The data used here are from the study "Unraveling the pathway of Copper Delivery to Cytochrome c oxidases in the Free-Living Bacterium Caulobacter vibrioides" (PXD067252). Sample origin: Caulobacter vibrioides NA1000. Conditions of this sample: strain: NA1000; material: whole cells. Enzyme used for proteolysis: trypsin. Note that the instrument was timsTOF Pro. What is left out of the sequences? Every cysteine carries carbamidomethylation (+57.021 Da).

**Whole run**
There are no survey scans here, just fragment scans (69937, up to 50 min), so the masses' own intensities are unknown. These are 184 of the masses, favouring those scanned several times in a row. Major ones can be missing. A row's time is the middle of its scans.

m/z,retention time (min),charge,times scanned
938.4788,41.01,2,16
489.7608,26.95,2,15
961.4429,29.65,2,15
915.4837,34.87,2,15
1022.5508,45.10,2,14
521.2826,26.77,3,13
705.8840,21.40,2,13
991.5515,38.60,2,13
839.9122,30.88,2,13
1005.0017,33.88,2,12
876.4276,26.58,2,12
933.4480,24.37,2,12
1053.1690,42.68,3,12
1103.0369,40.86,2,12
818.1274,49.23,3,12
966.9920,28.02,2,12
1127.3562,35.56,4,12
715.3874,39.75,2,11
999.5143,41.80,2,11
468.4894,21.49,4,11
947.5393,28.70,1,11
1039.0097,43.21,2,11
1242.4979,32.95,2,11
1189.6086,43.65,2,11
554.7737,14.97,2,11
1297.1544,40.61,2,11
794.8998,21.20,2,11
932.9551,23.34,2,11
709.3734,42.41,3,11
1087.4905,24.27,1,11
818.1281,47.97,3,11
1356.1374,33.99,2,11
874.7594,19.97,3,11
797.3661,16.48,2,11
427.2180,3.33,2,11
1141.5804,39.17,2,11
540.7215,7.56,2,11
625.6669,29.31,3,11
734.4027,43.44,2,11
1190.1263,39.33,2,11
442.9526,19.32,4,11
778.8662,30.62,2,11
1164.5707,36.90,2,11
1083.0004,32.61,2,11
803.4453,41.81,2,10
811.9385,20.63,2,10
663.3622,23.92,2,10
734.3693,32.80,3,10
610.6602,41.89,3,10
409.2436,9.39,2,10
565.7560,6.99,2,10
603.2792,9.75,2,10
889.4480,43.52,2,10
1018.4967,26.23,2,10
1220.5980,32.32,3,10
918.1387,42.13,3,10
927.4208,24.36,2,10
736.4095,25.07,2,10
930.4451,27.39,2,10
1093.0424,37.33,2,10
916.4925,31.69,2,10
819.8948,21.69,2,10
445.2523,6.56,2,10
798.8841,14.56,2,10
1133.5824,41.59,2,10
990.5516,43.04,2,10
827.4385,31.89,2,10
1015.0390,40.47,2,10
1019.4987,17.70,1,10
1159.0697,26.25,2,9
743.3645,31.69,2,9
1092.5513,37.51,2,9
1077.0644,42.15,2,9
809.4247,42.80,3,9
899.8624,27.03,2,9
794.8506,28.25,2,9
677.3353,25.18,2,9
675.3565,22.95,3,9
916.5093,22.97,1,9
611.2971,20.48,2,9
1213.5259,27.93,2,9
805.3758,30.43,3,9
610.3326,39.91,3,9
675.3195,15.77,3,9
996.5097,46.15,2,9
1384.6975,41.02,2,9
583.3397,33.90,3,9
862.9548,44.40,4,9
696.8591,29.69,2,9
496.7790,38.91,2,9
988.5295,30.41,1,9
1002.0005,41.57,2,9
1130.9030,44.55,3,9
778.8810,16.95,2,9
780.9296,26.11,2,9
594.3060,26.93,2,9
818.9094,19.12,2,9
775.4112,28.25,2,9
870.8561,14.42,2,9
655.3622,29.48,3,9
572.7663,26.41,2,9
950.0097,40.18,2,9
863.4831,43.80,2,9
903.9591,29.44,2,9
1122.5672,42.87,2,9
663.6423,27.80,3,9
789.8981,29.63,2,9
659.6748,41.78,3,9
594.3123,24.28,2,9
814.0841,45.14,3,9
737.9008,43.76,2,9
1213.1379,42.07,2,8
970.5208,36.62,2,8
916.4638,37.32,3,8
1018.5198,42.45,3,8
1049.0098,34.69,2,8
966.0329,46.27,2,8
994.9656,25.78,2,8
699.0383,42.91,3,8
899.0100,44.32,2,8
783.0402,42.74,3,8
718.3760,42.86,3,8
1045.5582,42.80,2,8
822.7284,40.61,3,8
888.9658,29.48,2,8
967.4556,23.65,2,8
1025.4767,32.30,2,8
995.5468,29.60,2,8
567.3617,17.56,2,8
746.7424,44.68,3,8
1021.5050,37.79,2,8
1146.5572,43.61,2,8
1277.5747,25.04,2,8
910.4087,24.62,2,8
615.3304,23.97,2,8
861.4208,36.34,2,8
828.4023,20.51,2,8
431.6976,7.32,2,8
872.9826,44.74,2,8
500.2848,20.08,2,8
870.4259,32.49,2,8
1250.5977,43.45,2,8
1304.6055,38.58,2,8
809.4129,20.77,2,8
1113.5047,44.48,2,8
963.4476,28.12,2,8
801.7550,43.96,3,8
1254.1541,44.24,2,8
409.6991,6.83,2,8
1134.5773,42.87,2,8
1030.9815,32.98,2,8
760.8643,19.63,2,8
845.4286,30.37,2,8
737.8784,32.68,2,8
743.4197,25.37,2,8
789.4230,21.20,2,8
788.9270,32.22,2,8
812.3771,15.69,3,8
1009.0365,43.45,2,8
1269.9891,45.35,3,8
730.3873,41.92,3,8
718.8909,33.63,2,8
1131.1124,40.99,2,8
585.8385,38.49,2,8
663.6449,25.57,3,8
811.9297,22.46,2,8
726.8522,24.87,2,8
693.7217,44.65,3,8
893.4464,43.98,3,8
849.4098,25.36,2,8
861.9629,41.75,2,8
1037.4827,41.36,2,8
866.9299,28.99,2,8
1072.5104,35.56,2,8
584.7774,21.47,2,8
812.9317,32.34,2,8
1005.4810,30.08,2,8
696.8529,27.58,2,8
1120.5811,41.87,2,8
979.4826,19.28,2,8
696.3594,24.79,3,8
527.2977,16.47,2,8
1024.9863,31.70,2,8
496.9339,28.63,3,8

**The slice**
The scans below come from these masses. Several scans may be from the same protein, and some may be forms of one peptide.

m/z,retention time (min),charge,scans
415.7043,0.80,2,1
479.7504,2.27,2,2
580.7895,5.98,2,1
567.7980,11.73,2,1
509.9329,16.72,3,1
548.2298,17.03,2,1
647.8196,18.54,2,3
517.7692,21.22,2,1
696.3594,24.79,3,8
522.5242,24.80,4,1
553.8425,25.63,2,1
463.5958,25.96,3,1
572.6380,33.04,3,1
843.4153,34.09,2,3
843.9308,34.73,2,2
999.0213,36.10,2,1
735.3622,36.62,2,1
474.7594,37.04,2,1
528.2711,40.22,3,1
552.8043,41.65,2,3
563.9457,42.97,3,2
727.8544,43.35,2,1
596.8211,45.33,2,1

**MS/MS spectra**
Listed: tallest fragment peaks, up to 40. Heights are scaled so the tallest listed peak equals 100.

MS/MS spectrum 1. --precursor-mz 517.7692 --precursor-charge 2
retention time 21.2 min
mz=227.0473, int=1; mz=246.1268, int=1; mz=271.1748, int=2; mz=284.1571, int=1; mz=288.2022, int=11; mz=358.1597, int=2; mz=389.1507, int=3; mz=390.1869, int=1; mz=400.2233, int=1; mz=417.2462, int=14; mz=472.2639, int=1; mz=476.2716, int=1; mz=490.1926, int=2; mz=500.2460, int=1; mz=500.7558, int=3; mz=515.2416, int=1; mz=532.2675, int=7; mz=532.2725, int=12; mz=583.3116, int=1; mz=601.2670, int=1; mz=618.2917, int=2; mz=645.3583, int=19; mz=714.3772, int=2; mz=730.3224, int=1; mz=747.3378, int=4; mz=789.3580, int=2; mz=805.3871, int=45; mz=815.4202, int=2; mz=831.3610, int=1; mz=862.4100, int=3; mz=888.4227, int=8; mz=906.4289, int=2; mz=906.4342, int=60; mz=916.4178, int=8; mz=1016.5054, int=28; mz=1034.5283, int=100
Best candidate: KTCLDELR (0.99)
Source protein: Stalk cross-band protein StpD (stpD, A0A0H3C9Z9)
Assignments:
mz,ion
271.1748,y2-NH3
288.2022,y2
358.1597,internal-LDE
389.1507,internal-CLD
400.2233,y3-NH3
417.2462,y3
515.2416,y4-NH3
532.2725,y4
601.2670,b5-NH3
618.2917,b5
645.3583,y5
747.3378,b6
805.3871,y6
888.4227,y7-H2O
906.4342,y7
1034.5283,prec

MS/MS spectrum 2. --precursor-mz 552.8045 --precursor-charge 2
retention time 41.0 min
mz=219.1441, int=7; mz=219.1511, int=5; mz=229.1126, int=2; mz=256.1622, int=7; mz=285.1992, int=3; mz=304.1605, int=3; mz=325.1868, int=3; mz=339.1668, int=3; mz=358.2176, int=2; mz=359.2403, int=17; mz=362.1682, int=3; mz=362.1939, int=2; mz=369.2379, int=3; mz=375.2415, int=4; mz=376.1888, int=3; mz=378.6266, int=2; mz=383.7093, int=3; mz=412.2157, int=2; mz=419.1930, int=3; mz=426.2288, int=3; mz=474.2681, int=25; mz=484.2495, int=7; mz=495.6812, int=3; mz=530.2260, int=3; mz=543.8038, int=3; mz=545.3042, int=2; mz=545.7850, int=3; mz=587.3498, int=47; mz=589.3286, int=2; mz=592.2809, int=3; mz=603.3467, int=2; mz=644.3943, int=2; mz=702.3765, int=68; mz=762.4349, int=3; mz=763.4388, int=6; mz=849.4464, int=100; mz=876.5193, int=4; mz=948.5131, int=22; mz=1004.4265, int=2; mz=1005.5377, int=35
Best candidate: VGVFDIDLAR (0.99)
Source protein: MviM-like NAD-dependent oxidoreductase (CCNA_02094, A0A0H3CB32)
Assignments:
mz,ion
256.1622,b3
359.2403,y3
362.1682,internal-VFD
376.1888,internal-FDI
419.1930,internal-GVFD
474.2681,y4
543.8038,prec-H2O^2+
587.3498,y5
702.3765,y6
849.4464,y7
948.5131,y8
1005.5377,y9

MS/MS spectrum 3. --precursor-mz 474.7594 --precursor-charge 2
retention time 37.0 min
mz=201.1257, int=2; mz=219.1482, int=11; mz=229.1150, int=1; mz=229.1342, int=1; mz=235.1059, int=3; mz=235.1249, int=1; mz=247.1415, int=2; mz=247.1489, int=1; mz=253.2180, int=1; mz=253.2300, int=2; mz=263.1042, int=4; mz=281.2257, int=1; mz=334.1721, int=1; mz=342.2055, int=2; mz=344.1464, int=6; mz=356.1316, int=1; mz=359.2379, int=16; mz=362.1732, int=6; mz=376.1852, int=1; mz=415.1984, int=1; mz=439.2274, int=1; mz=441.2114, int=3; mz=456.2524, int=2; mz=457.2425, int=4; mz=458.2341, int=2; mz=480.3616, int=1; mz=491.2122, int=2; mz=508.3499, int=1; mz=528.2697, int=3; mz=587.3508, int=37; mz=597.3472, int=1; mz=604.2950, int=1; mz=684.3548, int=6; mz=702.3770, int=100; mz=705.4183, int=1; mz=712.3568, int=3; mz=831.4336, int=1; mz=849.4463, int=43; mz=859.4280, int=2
Compared with scan 2, the neutral mass is about 156.09 Da lighter. Shared peaks include that scan's y3, y5, y6 and y7.
Best candidate: VFDIDLAR (0.98)
Source protein: MviM-like NAD-dependent oxidoreductase (CCNA_02094, A0A0H3CB32)
Assignments:
mz,ion
219.1482,a2
229.1342,b2-H2O
235.1059,internal-FD-CO
247.1415,b2
263.1042,internal-FD
334.1721,a3
344.1464,internal-DID
359.2379,y3
362.1732,b3
376.1852,internal-FDI
456.2524,y4-H2O
457.2425,b4-H2O
491.2122,internal-FDID
587.3508,y5
684.3548,y6-H2O
702.3770,y6
831.4336,y7-H2O
849.4463,y7

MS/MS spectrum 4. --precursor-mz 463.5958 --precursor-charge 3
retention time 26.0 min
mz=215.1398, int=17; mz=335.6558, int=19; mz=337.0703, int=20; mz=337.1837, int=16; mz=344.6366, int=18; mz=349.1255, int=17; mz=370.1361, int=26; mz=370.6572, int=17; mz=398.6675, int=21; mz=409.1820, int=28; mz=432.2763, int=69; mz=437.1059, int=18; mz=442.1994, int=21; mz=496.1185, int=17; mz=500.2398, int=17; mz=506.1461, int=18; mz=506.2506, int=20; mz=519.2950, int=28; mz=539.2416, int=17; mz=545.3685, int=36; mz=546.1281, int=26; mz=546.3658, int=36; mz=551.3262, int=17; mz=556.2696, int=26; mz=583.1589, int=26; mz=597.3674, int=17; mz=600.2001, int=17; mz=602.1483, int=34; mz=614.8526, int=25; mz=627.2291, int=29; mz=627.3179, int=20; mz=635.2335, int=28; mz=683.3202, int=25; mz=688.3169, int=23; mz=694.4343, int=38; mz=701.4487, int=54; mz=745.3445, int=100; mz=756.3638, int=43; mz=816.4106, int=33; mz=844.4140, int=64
Best candidate: LDRDTSGVILTAK (0.90)
Source protein: Ribosomal large subunit pseudouridine synthase C (CCNA_01343, A0A0H3C7P0)
Assignments:
mz,ion
335.6558,b6-H2O^2+
432.2763,y4
500.2398,b4
545.3685,y5
688.3169,b6
701.4487,y7
745.3445,b7
816.4106,a8
844.4140,b8

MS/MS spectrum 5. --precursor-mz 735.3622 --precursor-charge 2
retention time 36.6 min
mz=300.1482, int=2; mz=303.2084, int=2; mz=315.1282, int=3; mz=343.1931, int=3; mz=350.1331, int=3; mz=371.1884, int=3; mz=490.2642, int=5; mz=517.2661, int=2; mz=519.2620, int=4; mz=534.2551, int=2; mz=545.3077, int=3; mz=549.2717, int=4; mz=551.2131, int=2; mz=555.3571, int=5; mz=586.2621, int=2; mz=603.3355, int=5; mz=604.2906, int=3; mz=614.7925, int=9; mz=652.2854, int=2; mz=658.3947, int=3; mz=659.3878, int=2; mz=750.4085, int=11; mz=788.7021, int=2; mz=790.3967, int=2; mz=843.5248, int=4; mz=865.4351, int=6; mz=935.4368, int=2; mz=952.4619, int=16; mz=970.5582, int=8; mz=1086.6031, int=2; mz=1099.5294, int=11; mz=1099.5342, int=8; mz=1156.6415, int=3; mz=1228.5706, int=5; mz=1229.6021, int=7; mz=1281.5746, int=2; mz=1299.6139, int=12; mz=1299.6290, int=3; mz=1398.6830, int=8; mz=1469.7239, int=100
Best candidate: AVAEFSDFWNRK (0.99)
Source protein: Stalk cross-band protein StpD (stpD, A0A0H3C9Z9)
Assignments:
mz,ion
303.2084,y2
350.1331,internal-FSD
371.1884,b4
603.3355,y4
614.7925,y9^2+
750.4085,y5
865.4351,y6
935.4368,y7-NH3
952.4619,y7
1099.5342,y8
1228.5706,y9
1299.6139,y10
1398.6830,y11
1469.7239,prec

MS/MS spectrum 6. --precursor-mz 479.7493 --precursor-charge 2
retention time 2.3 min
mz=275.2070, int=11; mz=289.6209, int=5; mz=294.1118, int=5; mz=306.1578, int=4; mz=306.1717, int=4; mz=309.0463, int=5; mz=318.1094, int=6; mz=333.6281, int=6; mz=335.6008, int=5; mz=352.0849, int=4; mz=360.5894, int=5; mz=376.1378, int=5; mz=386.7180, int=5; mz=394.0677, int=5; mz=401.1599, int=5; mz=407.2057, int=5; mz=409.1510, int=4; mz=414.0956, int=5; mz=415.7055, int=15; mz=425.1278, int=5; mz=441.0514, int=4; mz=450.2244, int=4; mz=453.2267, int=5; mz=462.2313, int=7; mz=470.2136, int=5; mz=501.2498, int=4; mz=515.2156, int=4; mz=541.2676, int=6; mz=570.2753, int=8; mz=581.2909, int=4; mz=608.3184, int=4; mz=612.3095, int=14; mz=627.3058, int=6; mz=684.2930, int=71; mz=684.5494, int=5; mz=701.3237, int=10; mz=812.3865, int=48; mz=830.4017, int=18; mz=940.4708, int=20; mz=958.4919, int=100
Best candidate: GERPEDKK (0.85); alternatively other (0.15)
Source protein: Stalk cross-band protein StpD (stpD, A0A0H3C9Z9)
Assignments:
mz,ion
275.2070,y2
386.7180,y6^2+
684.2930,b6
812.3865,b7
958.4919,prec

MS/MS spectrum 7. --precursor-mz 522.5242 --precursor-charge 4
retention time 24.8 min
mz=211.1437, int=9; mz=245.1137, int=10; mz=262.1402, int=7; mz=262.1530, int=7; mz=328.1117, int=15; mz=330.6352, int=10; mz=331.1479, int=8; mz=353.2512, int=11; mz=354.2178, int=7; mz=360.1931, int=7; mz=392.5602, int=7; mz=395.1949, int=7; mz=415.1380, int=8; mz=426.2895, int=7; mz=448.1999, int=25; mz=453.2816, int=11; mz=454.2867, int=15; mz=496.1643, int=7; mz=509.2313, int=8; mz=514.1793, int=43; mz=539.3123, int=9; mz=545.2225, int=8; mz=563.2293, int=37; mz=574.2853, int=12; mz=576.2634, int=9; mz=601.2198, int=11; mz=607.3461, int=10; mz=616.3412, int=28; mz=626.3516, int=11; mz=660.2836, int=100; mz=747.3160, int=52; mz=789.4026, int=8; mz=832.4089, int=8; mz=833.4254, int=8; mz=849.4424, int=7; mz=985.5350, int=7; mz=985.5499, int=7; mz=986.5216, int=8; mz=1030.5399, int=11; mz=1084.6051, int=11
Best candidate: AGKPVYSEKPLAVSPDDADK (0.90)
Source protein: MviM-like NAD-dependent oxidoreductase (CCNA_02094, A0A0H3CB32)
Assignments:
mz,ion
211.1437,internal-PL
245.1137,y2-NH3
262.1402,y2
328.1117,internal-PDD
354.2178,b4
360.1931,internal-PVY
448.1999,y4
453.2816,b5
514.1793,internal-PDDAD
545.2225,y5-H2O
563.2293,y5
576.2634,internal-PVYSE
616.3412,b6
660.2836,y6
747.3160,y7
832.4089,b8

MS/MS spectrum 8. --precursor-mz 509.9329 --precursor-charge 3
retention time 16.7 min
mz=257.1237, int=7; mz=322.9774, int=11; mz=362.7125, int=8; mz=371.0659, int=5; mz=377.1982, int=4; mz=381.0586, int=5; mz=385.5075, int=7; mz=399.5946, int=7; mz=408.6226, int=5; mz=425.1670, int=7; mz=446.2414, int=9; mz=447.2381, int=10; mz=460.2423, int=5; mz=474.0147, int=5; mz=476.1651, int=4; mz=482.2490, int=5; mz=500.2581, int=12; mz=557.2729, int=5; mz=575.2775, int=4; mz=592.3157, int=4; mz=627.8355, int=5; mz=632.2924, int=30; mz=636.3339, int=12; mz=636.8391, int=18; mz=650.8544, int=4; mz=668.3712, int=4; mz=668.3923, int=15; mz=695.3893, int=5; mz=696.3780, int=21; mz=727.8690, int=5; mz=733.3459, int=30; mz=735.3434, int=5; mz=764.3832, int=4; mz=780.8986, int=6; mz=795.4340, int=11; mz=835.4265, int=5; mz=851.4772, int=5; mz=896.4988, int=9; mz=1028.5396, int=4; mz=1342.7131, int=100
Best candidate: GQASRPVVTGEEAAR (0.99)
Source protein: MviM-like NAD-dependent oxidoreductase (CCNA_02094, A0A0H3CB32)
Assignments:
mz,ion
257.1237,b3
446.2414,y4
482.2490,b5-H2O
500.2581,b5
557.2729,y5-H2O
575.2775,y5
627.8355,y12-NH3^2+
632.2924,y6
636.3339,y12^2+
636.8391,y12^2+ isotope
696.3780,b7
733.3459,y7
795.4340,b8
896.4988,b9
1028.5396,y10
1342.7131,y13

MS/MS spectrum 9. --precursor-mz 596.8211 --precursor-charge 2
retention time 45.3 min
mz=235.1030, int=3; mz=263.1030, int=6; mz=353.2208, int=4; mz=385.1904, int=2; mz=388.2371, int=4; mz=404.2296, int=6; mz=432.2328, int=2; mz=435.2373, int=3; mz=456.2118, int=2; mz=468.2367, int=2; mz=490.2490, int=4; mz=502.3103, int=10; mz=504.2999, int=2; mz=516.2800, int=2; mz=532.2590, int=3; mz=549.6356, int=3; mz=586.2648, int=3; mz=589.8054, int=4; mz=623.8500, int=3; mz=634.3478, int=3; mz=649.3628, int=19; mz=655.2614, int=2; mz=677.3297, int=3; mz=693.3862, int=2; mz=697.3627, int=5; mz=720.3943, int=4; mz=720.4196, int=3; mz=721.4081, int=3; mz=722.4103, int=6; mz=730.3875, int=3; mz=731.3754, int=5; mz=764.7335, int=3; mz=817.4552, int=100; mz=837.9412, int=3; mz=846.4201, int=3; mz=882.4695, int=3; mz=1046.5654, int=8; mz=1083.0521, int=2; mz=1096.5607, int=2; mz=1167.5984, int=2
Best candidate: FDLPAFVLDR (0.65); alternatively other (0.35)
Source protein: Purine nucleoside phosphorylase (CCNA_00523, A0A0H3C4W1), if the peptide is right
Assignments:
mz,ion
235.1030,a2
263.1030,b2
649.3628,y5
720.3943,y6
817.4552,y7

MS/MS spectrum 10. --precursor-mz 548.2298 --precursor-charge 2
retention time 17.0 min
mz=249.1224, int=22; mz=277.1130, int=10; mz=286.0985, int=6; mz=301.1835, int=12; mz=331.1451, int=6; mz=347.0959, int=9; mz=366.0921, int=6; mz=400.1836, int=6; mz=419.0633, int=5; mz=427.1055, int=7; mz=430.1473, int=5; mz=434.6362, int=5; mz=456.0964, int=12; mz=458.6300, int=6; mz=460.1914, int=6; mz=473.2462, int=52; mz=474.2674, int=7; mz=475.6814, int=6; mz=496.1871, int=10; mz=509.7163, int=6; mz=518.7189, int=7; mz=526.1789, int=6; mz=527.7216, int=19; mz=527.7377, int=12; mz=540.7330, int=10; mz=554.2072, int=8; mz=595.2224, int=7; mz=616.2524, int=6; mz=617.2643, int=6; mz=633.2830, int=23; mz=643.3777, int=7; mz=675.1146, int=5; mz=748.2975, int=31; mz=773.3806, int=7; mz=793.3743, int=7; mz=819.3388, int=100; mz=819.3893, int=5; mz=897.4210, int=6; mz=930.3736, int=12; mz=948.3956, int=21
Best candidate: FEADCPGSGR (0.99)
Source protein: Purine nucleoside phosphorylase (CCNA_00523, A0A0H3C4W1)
Assignments:
mz,ion
249.1224,a2
277.1130,b2
473.2462,y5
616.2524,y6-NH3
633.2830,y6
748.2975,y7
819.3388,y8
930.3736,y9-H2O
948.3956,y9

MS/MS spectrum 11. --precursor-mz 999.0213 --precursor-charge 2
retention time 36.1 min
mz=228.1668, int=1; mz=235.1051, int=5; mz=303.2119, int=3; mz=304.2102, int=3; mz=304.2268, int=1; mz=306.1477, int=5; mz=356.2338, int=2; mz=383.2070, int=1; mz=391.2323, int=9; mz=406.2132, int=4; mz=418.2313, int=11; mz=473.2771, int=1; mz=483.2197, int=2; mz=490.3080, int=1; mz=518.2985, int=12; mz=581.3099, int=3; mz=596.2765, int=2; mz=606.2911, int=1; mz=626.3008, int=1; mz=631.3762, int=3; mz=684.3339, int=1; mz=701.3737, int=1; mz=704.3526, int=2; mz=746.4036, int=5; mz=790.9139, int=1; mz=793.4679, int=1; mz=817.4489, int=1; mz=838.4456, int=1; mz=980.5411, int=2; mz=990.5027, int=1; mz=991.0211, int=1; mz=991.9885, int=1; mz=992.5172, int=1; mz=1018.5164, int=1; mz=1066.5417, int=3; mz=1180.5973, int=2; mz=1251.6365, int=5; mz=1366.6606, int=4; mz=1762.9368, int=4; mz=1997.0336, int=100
Best candidate: YAAIVIDANSGEVLYDKR (0.99)
Source protein: D-alanyl-D-alanine serine-type carboxypeptidase CrbA (crbA, A0A0H3C8K5)
Assignments:
mz,ion
235.1051,b2
303.2119,y2
306.1477,b3
518.2985,b5
581.3099,y4
631.3762,b6
746.4036,b7
793.4679,y6
817.4489,b8
990.5027,prec-NH3^2+
1018.5164,b10
1066.5417,y9
1180.5973,y10
1251.6365,y11
1366.6606,y12
1762.9368,y16
1997.0336,prec

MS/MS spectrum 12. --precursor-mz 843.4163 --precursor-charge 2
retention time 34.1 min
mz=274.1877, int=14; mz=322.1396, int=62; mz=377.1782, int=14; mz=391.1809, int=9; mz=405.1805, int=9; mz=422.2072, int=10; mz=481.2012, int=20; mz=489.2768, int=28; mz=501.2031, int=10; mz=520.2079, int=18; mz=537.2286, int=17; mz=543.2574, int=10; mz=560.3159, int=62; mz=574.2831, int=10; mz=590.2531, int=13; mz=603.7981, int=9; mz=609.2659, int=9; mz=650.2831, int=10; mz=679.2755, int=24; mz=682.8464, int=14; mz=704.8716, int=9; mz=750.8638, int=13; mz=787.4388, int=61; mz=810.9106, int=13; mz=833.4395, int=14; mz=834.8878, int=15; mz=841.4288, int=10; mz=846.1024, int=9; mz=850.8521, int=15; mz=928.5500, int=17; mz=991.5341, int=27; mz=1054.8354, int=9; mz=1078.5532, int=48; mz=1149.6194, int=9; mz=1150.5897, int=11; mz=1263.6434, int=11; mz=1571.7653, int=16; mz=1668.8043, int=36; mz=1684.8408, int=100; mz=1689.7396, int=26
Best candidate: TGYTNASGFNLAGSAVR (0.99)
Source protein: D-alanyl-D-alanine serine-type carboxypeptidase CrbA (crbA, A0A0H3C8K5)
Assignments:
mz,ion
274.1877,y2
322.1396,b3
405.1805,b4-H2O
489.2768,y5
520.2079,b5-NH3
537.2286,b5
560.3159,y6
590.2531,b6-H2O
682.8464,y14^2+
787.4388,y8
834.8878,prec-NH3^2+
991.5341,y10
1078.5532,y11
1149.6194,y12
1263.6434,y13

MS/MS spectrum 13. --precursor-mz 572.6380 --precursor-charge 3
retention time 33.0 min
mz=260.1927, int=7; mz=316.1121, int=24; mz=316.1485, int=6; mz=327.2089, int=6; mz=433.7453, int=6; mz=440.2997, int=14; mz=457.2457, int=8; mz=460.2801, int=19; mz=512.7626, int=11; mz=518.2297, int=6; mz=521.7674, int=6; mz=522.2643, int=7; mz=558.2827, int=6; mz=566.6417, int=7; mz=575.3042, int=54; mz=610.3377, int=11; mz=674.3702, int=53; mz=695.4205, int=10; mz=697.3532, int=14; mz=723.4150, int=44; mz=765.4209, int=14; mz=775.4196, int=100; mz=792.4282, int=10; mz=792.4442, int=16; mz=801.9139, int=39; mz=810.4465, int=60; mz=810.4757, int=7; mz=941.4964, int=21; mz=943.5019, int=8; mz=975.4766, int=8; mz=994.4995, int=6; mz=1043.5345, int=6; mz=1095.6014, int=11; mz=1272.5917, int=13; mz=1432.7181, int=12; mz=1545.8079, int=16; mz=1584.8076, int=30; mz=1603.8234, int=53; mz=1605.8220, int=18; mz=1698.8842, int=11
Best candidate: IGLRPGESMTVDEAIK (0.99)
Source protein: D-alanyl-D-alanine serine-type carboxypeptidase CrbA (crbA, A0A0H3C8K5)
Assignments:
mz,ion
260.1927,y2
316.1121,internal-DEA
316.1485,internal-TVD
440.2997,b4
460.2801,y4
512.7626,b10-H2O^2+
521.7674,b10^2+
522.2643,b10^2+ isotope
558.2827,y5-NH3
566.6417,prec-H2O^3+
575.3042,y5
674.3702,y6
695.4205,a7
723.4150,b7
775.4196,y7
792.4442,b8-H2O
801.9139,y15^2+
810.4465,b8
941.4964,b9
975.4766,y9-H2O
1432.7181,y13
1545.8079,y14
1584.8076,y15-H2O

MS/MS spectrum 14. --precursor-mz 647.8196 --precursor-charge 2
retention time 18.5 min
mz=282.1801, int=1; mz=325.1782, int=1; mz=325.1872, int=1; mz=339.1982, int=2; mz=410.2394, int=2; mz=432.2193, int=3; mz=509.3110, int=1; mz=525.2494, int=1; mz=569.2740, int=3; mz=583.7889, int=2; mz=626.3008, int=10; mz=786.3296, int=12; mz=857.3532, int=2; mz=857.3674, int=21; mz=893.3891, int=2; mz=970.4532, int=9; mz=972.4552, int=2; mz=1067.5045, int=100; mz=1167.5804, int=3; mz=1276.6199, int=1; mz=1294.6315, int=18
Best candidate: AGVPLACGHQER (0.99)
Source protein: MviM-like NAD-dependent oxidoreductase (CCNA_02094, A0A0H3CB32)
Assignments:
mz,ion
282.1801,internal-PLA
325.1872,b4
432.2193,y3
509.3110,b6
525.2494,y9-H2O^2+
569.2740,y4
583.7889,y10^2+
626.3008,y5
786.3296,y6
857.3674,y7
970.4532,y8
1067.5045,y9
1294.6315,prec

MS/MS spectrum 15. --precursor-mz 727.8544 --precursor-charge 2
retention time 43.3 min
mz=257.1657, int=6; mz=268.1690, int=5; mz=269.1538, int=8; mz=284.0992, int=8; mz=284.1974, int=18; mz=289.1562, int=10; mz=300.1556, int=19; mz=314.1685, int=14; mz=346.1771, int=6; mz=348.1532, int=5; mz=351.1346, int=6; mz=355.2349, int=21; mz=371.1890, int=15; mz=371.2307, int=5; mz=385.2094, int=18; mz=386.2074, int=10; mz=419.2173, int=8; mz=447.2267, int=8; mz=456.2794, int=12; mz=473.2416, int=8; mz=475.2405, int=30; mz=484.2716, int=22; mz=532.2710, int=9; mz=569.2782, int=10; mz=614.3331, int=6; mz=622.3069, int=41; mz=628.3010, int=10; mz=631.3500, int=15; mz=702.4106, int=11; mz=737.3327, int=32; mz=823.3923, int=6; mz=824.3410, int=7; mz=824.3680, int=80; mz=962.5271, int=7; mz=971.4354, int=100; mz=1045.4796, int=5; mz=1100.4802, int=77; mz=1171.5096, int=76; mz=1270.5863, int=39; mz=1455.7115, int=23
Best candidate: LAVAEFSDFWNR (0.99)
Source protein: Stalk cross-band protein StpD (stpD, A0A0H3C9Z9)
Assignments:
mz,ion
284.1974,b3
289.1562,y2
300.1556,internal-VAE
348.1532,internal-AEF
355.2349,b4
371.1890,internal-AVAE
447.2267,internal-VAEF
456.2794,a5
475.2405,y3
484.2716,b5
622.3069,y4
631.3500,b6
737.3327,y5
824.3680,y6
971.4354,y7
1100.4802,y8
1171.5096,y9
1270.5863,y10

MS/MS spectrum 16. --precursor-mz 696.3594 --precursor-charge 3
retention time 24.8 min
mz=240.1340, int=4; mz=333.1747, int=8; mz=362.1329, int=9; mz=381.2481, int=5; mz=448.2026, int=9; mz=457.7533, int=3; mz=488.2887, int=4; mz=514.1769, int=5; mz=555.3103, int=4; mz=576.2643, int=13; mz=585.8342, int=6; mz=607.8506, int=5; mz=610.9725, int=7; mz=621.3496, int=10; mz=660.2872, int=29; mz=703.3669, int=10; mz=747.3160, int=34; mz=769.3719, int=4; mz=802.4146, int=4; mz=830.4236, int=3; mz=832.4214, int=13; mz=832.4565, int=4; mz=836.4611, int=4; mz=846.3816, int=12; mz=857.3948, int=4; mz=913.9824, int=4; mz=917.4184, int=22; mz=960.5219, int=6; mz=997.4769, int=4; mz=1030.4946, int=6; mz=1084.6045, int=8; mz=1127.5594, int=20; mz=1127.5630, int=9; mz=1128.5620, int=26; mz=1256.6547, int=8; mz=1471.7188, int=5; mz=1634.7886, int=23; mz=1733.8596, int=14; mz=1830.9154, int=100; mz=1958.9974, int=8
The same neutral mass as scan 7, at another charge and at about the same time. Shared peaks include that scan's b8, y4, y6 and y7.
Best candidate: AGKPVYSEKPLAVSPDDADK (0.99)
Source protein: MviM-like NAD-dependent oxidoreductase (CCNA_02094, A0A0H3CB32)
Assignments:
mz,ion
240.1340,b3-NH3
333.1747,y3
381.2481,internal-PLAV
448.2026,y4
488.2887,internal-KPVY
514.1769,internal-PDDAD
576.2643,internal-PVYSE
585.8342,b11^2+
610.9725,y17^3+
621.3496,b12^2+
660.2872,y6
703.3669,b7
747.3160,y7
832.4214,b8
846.3816,y8
917.4184,y9
960.5219,b9
1030.4946,y10
1127.5594,y11
1128.5620,y11 isotope
1471.7188,y14
1634.7886,y15
1733.8596,y16
1830.9154,y17
1958.9974,y18

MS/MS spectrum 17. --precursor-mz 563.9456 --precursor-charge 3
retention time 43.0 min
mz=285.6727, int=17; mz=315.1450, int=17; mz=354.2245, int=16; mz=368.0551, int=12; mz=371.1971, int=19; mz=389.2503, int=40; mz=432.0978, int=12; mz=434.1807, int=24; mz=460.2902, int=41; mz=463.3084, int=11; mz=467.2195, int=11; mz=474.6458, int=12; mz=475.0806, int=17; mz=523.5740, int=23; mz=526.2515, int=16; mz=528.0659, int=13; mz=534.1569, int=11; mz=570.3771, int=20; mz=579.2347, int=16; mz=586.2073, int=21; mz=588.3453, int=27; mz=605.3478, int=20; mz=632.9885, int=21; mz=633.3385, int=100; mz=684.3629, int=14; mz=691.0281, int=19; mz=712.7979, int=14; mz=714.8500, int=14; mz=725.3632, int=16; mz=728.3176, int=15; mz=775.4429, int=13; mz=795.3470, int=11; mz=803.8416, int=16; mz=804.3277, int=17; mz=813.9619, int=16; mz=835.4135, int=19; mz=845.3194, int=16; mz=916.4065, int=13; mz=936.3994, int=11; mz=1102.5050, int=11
Best candidate: TPQMEESLWQAITR (0.90)
Source protein: Methylenetetrahydrofolate reductase (CCNA_02224, A0A0H3C9A8)
Assignments:
mz,ion
285.6727,y5-H2O^2+
389.2503,y3
460.2902,y4
588.3453,y5
916.4065,b8

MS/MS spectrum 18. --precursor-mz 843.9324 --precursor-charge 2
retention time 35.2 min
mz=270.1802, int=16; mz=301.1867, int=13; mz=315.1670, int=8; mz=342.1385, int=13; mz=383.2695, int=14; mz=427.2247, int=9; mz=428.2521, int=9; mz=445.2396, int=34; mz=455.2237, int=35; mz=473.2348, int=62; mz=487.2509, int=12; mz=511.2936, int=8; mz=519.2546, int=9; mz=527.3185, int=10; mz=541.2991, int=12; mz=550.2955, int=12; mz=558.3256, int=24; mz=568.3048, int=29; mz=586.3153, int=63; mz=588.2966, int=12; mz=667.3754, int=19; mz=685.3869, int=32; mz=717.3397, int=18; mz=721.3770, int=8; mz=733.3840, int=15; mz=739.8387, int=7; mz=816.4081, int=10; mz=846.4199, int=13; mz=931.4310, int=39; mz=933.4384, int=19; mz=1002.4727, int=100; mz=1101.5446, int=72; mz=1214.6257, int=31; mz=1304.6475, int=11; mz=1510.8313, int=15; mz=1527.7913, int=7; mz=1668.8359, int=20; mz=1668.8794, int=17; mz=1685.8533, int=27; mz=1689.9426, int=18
Best candidate: SASGGLLVADVETGEGPK (0.99)
Source protein: Acetyltransferase (CCNA_03370, A0A0H3CBE9)
Assignments:
mz,ion
301.1867,y3
315.1670,internal-SGGL
342.1385,b5-H2O
445.2396,a6
455.2237,b6-H2O
473.2348,b6
487.2509,y5
558.3256,a7
568.3048,b7-H2O
586.3153,b7
588.2966,y6
667.3754,b8-H2O
685.3869,b8
717.3397,y7
721.3770,y15^2+
816.4081,y8
931.4310,y9
1002.4727,y10
1101.5446,y11
1214.6257,y12

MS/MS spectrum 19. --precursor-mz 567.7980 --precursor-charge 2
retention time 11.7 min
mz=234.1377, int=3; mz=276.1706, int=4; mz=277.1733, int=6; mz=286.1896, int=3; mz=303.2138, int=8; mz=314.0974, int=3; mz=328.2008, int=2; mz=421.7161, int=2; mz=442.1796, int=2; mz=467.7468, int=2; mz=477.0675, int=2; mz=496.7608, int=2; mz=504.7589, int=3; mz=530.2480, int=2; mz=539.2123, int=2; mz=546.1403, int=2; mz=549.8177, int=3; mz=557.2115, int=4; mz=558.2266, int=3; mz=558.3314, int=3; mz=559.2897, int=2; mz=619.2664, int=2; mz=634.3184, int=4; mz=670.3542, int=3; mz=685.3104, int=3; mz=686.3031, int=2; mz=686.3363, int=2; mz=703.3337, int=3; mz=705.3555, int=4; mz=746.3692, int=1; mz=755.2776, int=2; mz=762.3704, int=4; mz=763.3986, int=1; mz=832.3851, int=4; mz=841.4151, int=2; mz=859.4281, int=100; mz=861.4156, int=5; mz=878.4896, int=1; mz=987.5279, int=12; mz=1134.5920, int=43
Best candidate: FKPGASEDKR (0.99)
Source protein: Purine nucleoside phosphorylase (CCNA_00523, A0A0H3C4W1)
Assignments:
mz,ion
276.1706,b2
286.1896,y2-NH3
303.2138,y2
559.2897,prec-NH3^2+
634.3184,y5
705.3555,y6
762.3704,y7
832.3851,b8
841.4151,y8-H2O
859.4281,y8
987.5279,y9
1134.5920,prec

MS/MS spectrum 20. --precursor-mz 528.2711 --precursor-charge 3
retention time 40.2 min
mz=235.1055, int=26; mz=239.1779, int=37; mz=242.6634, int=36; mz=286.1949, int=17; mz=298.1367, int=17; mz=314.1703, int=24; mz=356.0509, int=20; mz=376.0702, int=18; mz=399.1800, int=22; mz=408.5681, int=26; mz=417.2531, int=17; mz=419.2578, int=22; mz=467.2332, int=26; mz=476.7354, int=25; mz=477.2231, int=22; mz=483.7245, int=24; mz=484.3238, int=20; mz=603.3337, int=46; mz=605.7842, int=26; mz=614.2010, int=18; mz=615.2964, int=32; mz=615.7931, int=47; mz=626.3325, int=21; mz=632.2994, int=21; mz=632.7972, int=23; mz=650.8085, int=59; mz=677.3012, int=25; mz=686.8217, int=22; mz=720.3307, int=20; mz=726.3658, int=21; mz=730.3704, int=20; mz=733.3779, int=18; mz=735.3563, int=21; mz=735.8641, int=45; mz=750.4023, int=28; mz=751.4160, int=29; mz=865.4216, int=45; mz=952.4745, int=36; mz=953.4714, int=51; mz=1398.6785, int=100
Against scan 5, this peptide measures about 113.08 Da heavier. Recurring here: scan 5's y4, y5, y6, y7 and y11.
Best candidate: LAVAEFSDFWNRK (0.99)
Source protein: Stalk cross-band protein StpD (stpD, A0A0H3C9Z9)
Assignments:
mz,ion
417.2531,y3
476.7354,y7^2+
603.3337,y4
605.7842,y9-H2O^2+
726.3658,y12-H2O^2+
733.3779,y5-NH3
735.3563,y12^2+
750.4023,y5
865.4216,y6
952.4745,y7
1398.6785,y11

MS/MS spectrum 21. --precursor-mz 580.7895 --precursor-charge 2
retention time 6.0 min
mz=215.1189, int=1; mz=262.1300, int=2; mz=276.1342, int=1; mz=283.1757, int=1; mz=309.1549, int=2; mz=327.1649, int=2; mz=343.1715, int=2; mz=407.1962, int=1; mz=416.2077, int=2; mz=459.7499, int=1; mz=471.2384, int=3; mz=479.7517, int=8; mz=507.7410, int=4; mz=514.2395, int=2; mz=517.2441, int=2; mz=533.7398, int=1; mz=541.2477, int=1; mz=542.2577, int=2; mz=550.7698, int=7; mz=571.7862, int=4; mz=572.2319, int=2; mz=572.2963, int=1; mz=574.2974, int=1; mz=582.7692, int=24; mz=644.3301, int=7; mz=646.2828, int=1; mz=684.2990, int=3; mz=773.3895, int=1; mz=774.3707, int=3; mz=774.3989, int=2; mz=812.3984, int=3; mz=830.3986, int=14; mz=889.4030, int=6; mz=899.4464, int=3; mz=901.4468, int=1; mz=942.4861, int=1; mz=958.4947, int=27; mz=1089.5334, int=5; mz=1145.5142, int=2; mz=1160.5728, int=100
Best candidate: AMKGERPEDK (0.99)
Source protein: Stalk cross-band protein StpD (stpD, A0A0H3C9Z9)
Assignments:
mz,ion
343.1715,internal-GER
407.1962,y7-NH3^2+
471.2384,y8-NH3^2+
479.7517,y8^2+
507.7410,b9^2+
517.2441,b5
571.7862,prec-H2O^2+
644.3301,y5
773.3895,y6
812.3984,y7-H2O
830.3986,y7
899.4464,b8
958.4947,y8
1089.5334,y9
1160.5728,prec

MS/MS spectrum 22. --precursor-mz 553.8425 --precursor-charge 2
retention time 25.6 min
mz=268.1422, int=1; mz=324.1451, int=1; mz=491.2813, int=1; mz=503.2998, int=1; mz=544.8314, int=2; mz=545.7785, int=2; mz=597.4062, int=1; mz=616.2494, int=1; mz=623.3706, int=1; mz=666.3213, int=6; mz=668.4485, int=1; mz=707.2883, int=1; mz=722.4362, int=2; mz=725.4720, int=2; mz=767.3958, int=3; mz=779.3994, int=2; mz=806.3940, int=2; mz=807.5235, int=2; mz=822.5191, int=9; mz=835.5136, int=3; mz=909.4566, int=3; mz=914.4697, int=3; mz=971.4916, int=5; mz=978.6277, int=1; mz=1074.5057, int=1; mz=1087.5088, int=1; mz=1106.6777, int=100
Best candidate: QRPGAIVIPR (0.90)
Source protein: RND family efflux transporter, MFP subunit (CCNA_00979, A0A0H3C6V7)
Assignments:
mz,ion
268.1422,b2-NH3
544.8314,prec-H2O^2+
597.4062,y5
623.3706,b6
668.4485,y6
722.4362,b7
725.4720,y7
807.5235,a8
822.5191,y8
835.5136,b8
978.6277,y9

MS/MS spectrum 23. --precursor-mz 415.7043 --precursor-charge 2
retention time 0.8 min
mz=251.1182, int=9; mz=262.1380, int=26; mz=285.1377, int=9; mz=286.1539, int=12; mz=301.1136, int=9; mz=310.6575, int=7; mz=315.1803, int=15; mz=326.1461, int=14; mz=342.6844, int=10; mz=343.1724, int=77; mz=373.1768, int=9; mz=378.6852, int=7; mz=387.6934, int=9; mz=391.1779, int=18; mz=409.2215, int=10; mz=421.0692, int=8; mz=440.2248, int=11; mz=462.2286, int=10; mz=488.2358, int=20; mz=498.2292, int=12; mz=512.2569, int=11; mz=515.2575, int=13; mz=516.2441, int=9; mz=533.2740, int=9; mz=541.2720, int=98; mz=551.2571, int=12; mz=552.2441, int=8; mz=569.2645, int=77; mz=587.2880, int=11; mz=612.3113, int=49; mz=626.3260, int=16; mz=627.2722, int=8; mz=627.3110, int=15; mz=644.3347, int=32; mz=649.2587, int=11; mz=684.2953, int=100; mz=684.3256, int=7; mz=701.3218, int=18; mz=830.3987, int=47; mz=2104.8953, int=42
Best candidate: GERPEDK (0.99)
Source protein: Stalk cross-band protein StpD (stpD, A0A0H3C9Z9)
Assignments:
mz,ion
262.1380,y2
285.1377,b5^2+
315.1803,a3
326.1461,b3-NH3
343.1724,b3
373.1768,y3-H2O
391.1779,y3
440.2248,b4
488.2358,y4
498.2292,internal-RPED
541.2720,a5
551.2571,b5-H2O
552.2441,b5-NH3
569.2645,b5
626.3260,y5-H2O
627.3110,y5-NH3
644.3347,y5
684.2953,b6
830.3987,prec

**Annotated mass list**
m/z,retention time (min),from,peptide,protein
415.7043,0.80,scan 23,GERPEDK,stpD
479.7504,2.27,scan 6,GERPEDKK,stpD
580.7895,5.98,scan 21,AMKGERPEDK,stpD
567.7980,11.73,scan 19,FKPGASEDKR,Purine nucleoside phosphorylase (A0A0H3C4W1)
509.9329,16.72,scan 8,GQASRPVVTGEEAAR,MviM-like NAD-dependent oxidoreductase (A0A0H3CB32)
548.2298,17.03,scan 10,FEADCPGSGR,Purine nucleoside phosphorylase (A0A0H3C4W1)
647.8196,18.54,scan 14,AGVPLACGHQER,MviM-like NAD-dependent oxidoreductase (A0A0H3CB32)
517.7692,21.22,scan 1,KTCLDELR,stpD
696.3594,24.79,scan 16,AGKPVYSEKPLAVSPDDADK,MviM-like NAD-dependent oxidoreductase (A0A0H3CB32)
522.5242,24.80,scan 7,AGKPVYSEKPLAVSPDDADK,MviM-like NAD-dependent oxidoreductase (A0A0H3CB32)
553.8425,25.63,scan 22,QRPGAIVIPR,"RND family efflux transporter, MFP subunit (A0A0H3C6V7)"
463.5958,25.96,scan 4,LDRDTSGVILTAK,Ribosomal large subunit pseudouridine synthase C (A0A0H3C7P0)
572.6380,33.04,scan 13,IGLRPGESMTVDEAIK,crbA
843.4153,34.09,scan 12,TGYTNASGFNLAGSAVR,crbA
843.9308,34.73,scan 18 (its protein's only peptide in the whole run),SASGGLLVADVETGEGPK,Acetyltransferase (A0A0H3CBE9) (rests on one peptide)
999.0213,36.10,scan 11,YAAIVIDANSGEVLYDKR,crbA
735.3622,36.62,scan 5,AVAEFSDFWNRK,stpD
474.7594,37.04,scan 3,VFDIDLAR,MviM-like NAD-dependent oxidoreductase (A0A0H3CB32)
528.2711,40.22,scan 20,LAVAEFSDFWNRK,stpD
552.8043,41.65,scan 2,VGVFDIDLAR,MviM-like NAD-dependent oxidoreductase (A0A0H3CB32)
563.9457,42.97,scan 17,TPQMEESLWQAITR,Methylenetetrahydrofolate reductase (A0A0H3C9A8)
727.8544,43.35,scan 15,LAVAEFSDFWNR,stpD
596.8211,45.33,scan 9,FDLPAFVLDR (uncertain),"Purine nucleoside phosphorylase (A0A0H3C4W1), if the peptide is right"

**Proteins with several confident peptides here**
- Scans 1, 5, 6, 15, 20, 21 and 23: 7 peptides of Stalk cross-band protein StpD (stpD, A0A0H3C9Z9). These scans cover residues 117-127 and 219-238 of its 261 residues.
- Scans 2, 3, 7, 8, 14 and 16: 5 peptides of MviM-like NAD-dependent oxidoreductase (CCNA_02094, A0A0H3CB32). These scans cover residues 32-41, 86-105, 113-124 and 277-291 of its 305 residues.
- Scans 10 and 19: 2 peptides of Purine nucleoside phosphorylase (CCNA_00523, A0A0H3C4W1). These scans cover residues 182-191 and 193-202 of its 261 residues. Scan 9 may belong here too.
- Scans 11, 12 and 13: 3 peptides of D-alanyl-D-alanine serine-type carboxypeptidase CrbA (crbA, A0A0H3C8K5). These scans cover residues 63-80, 128-143 and 252-268 of its 451 residues.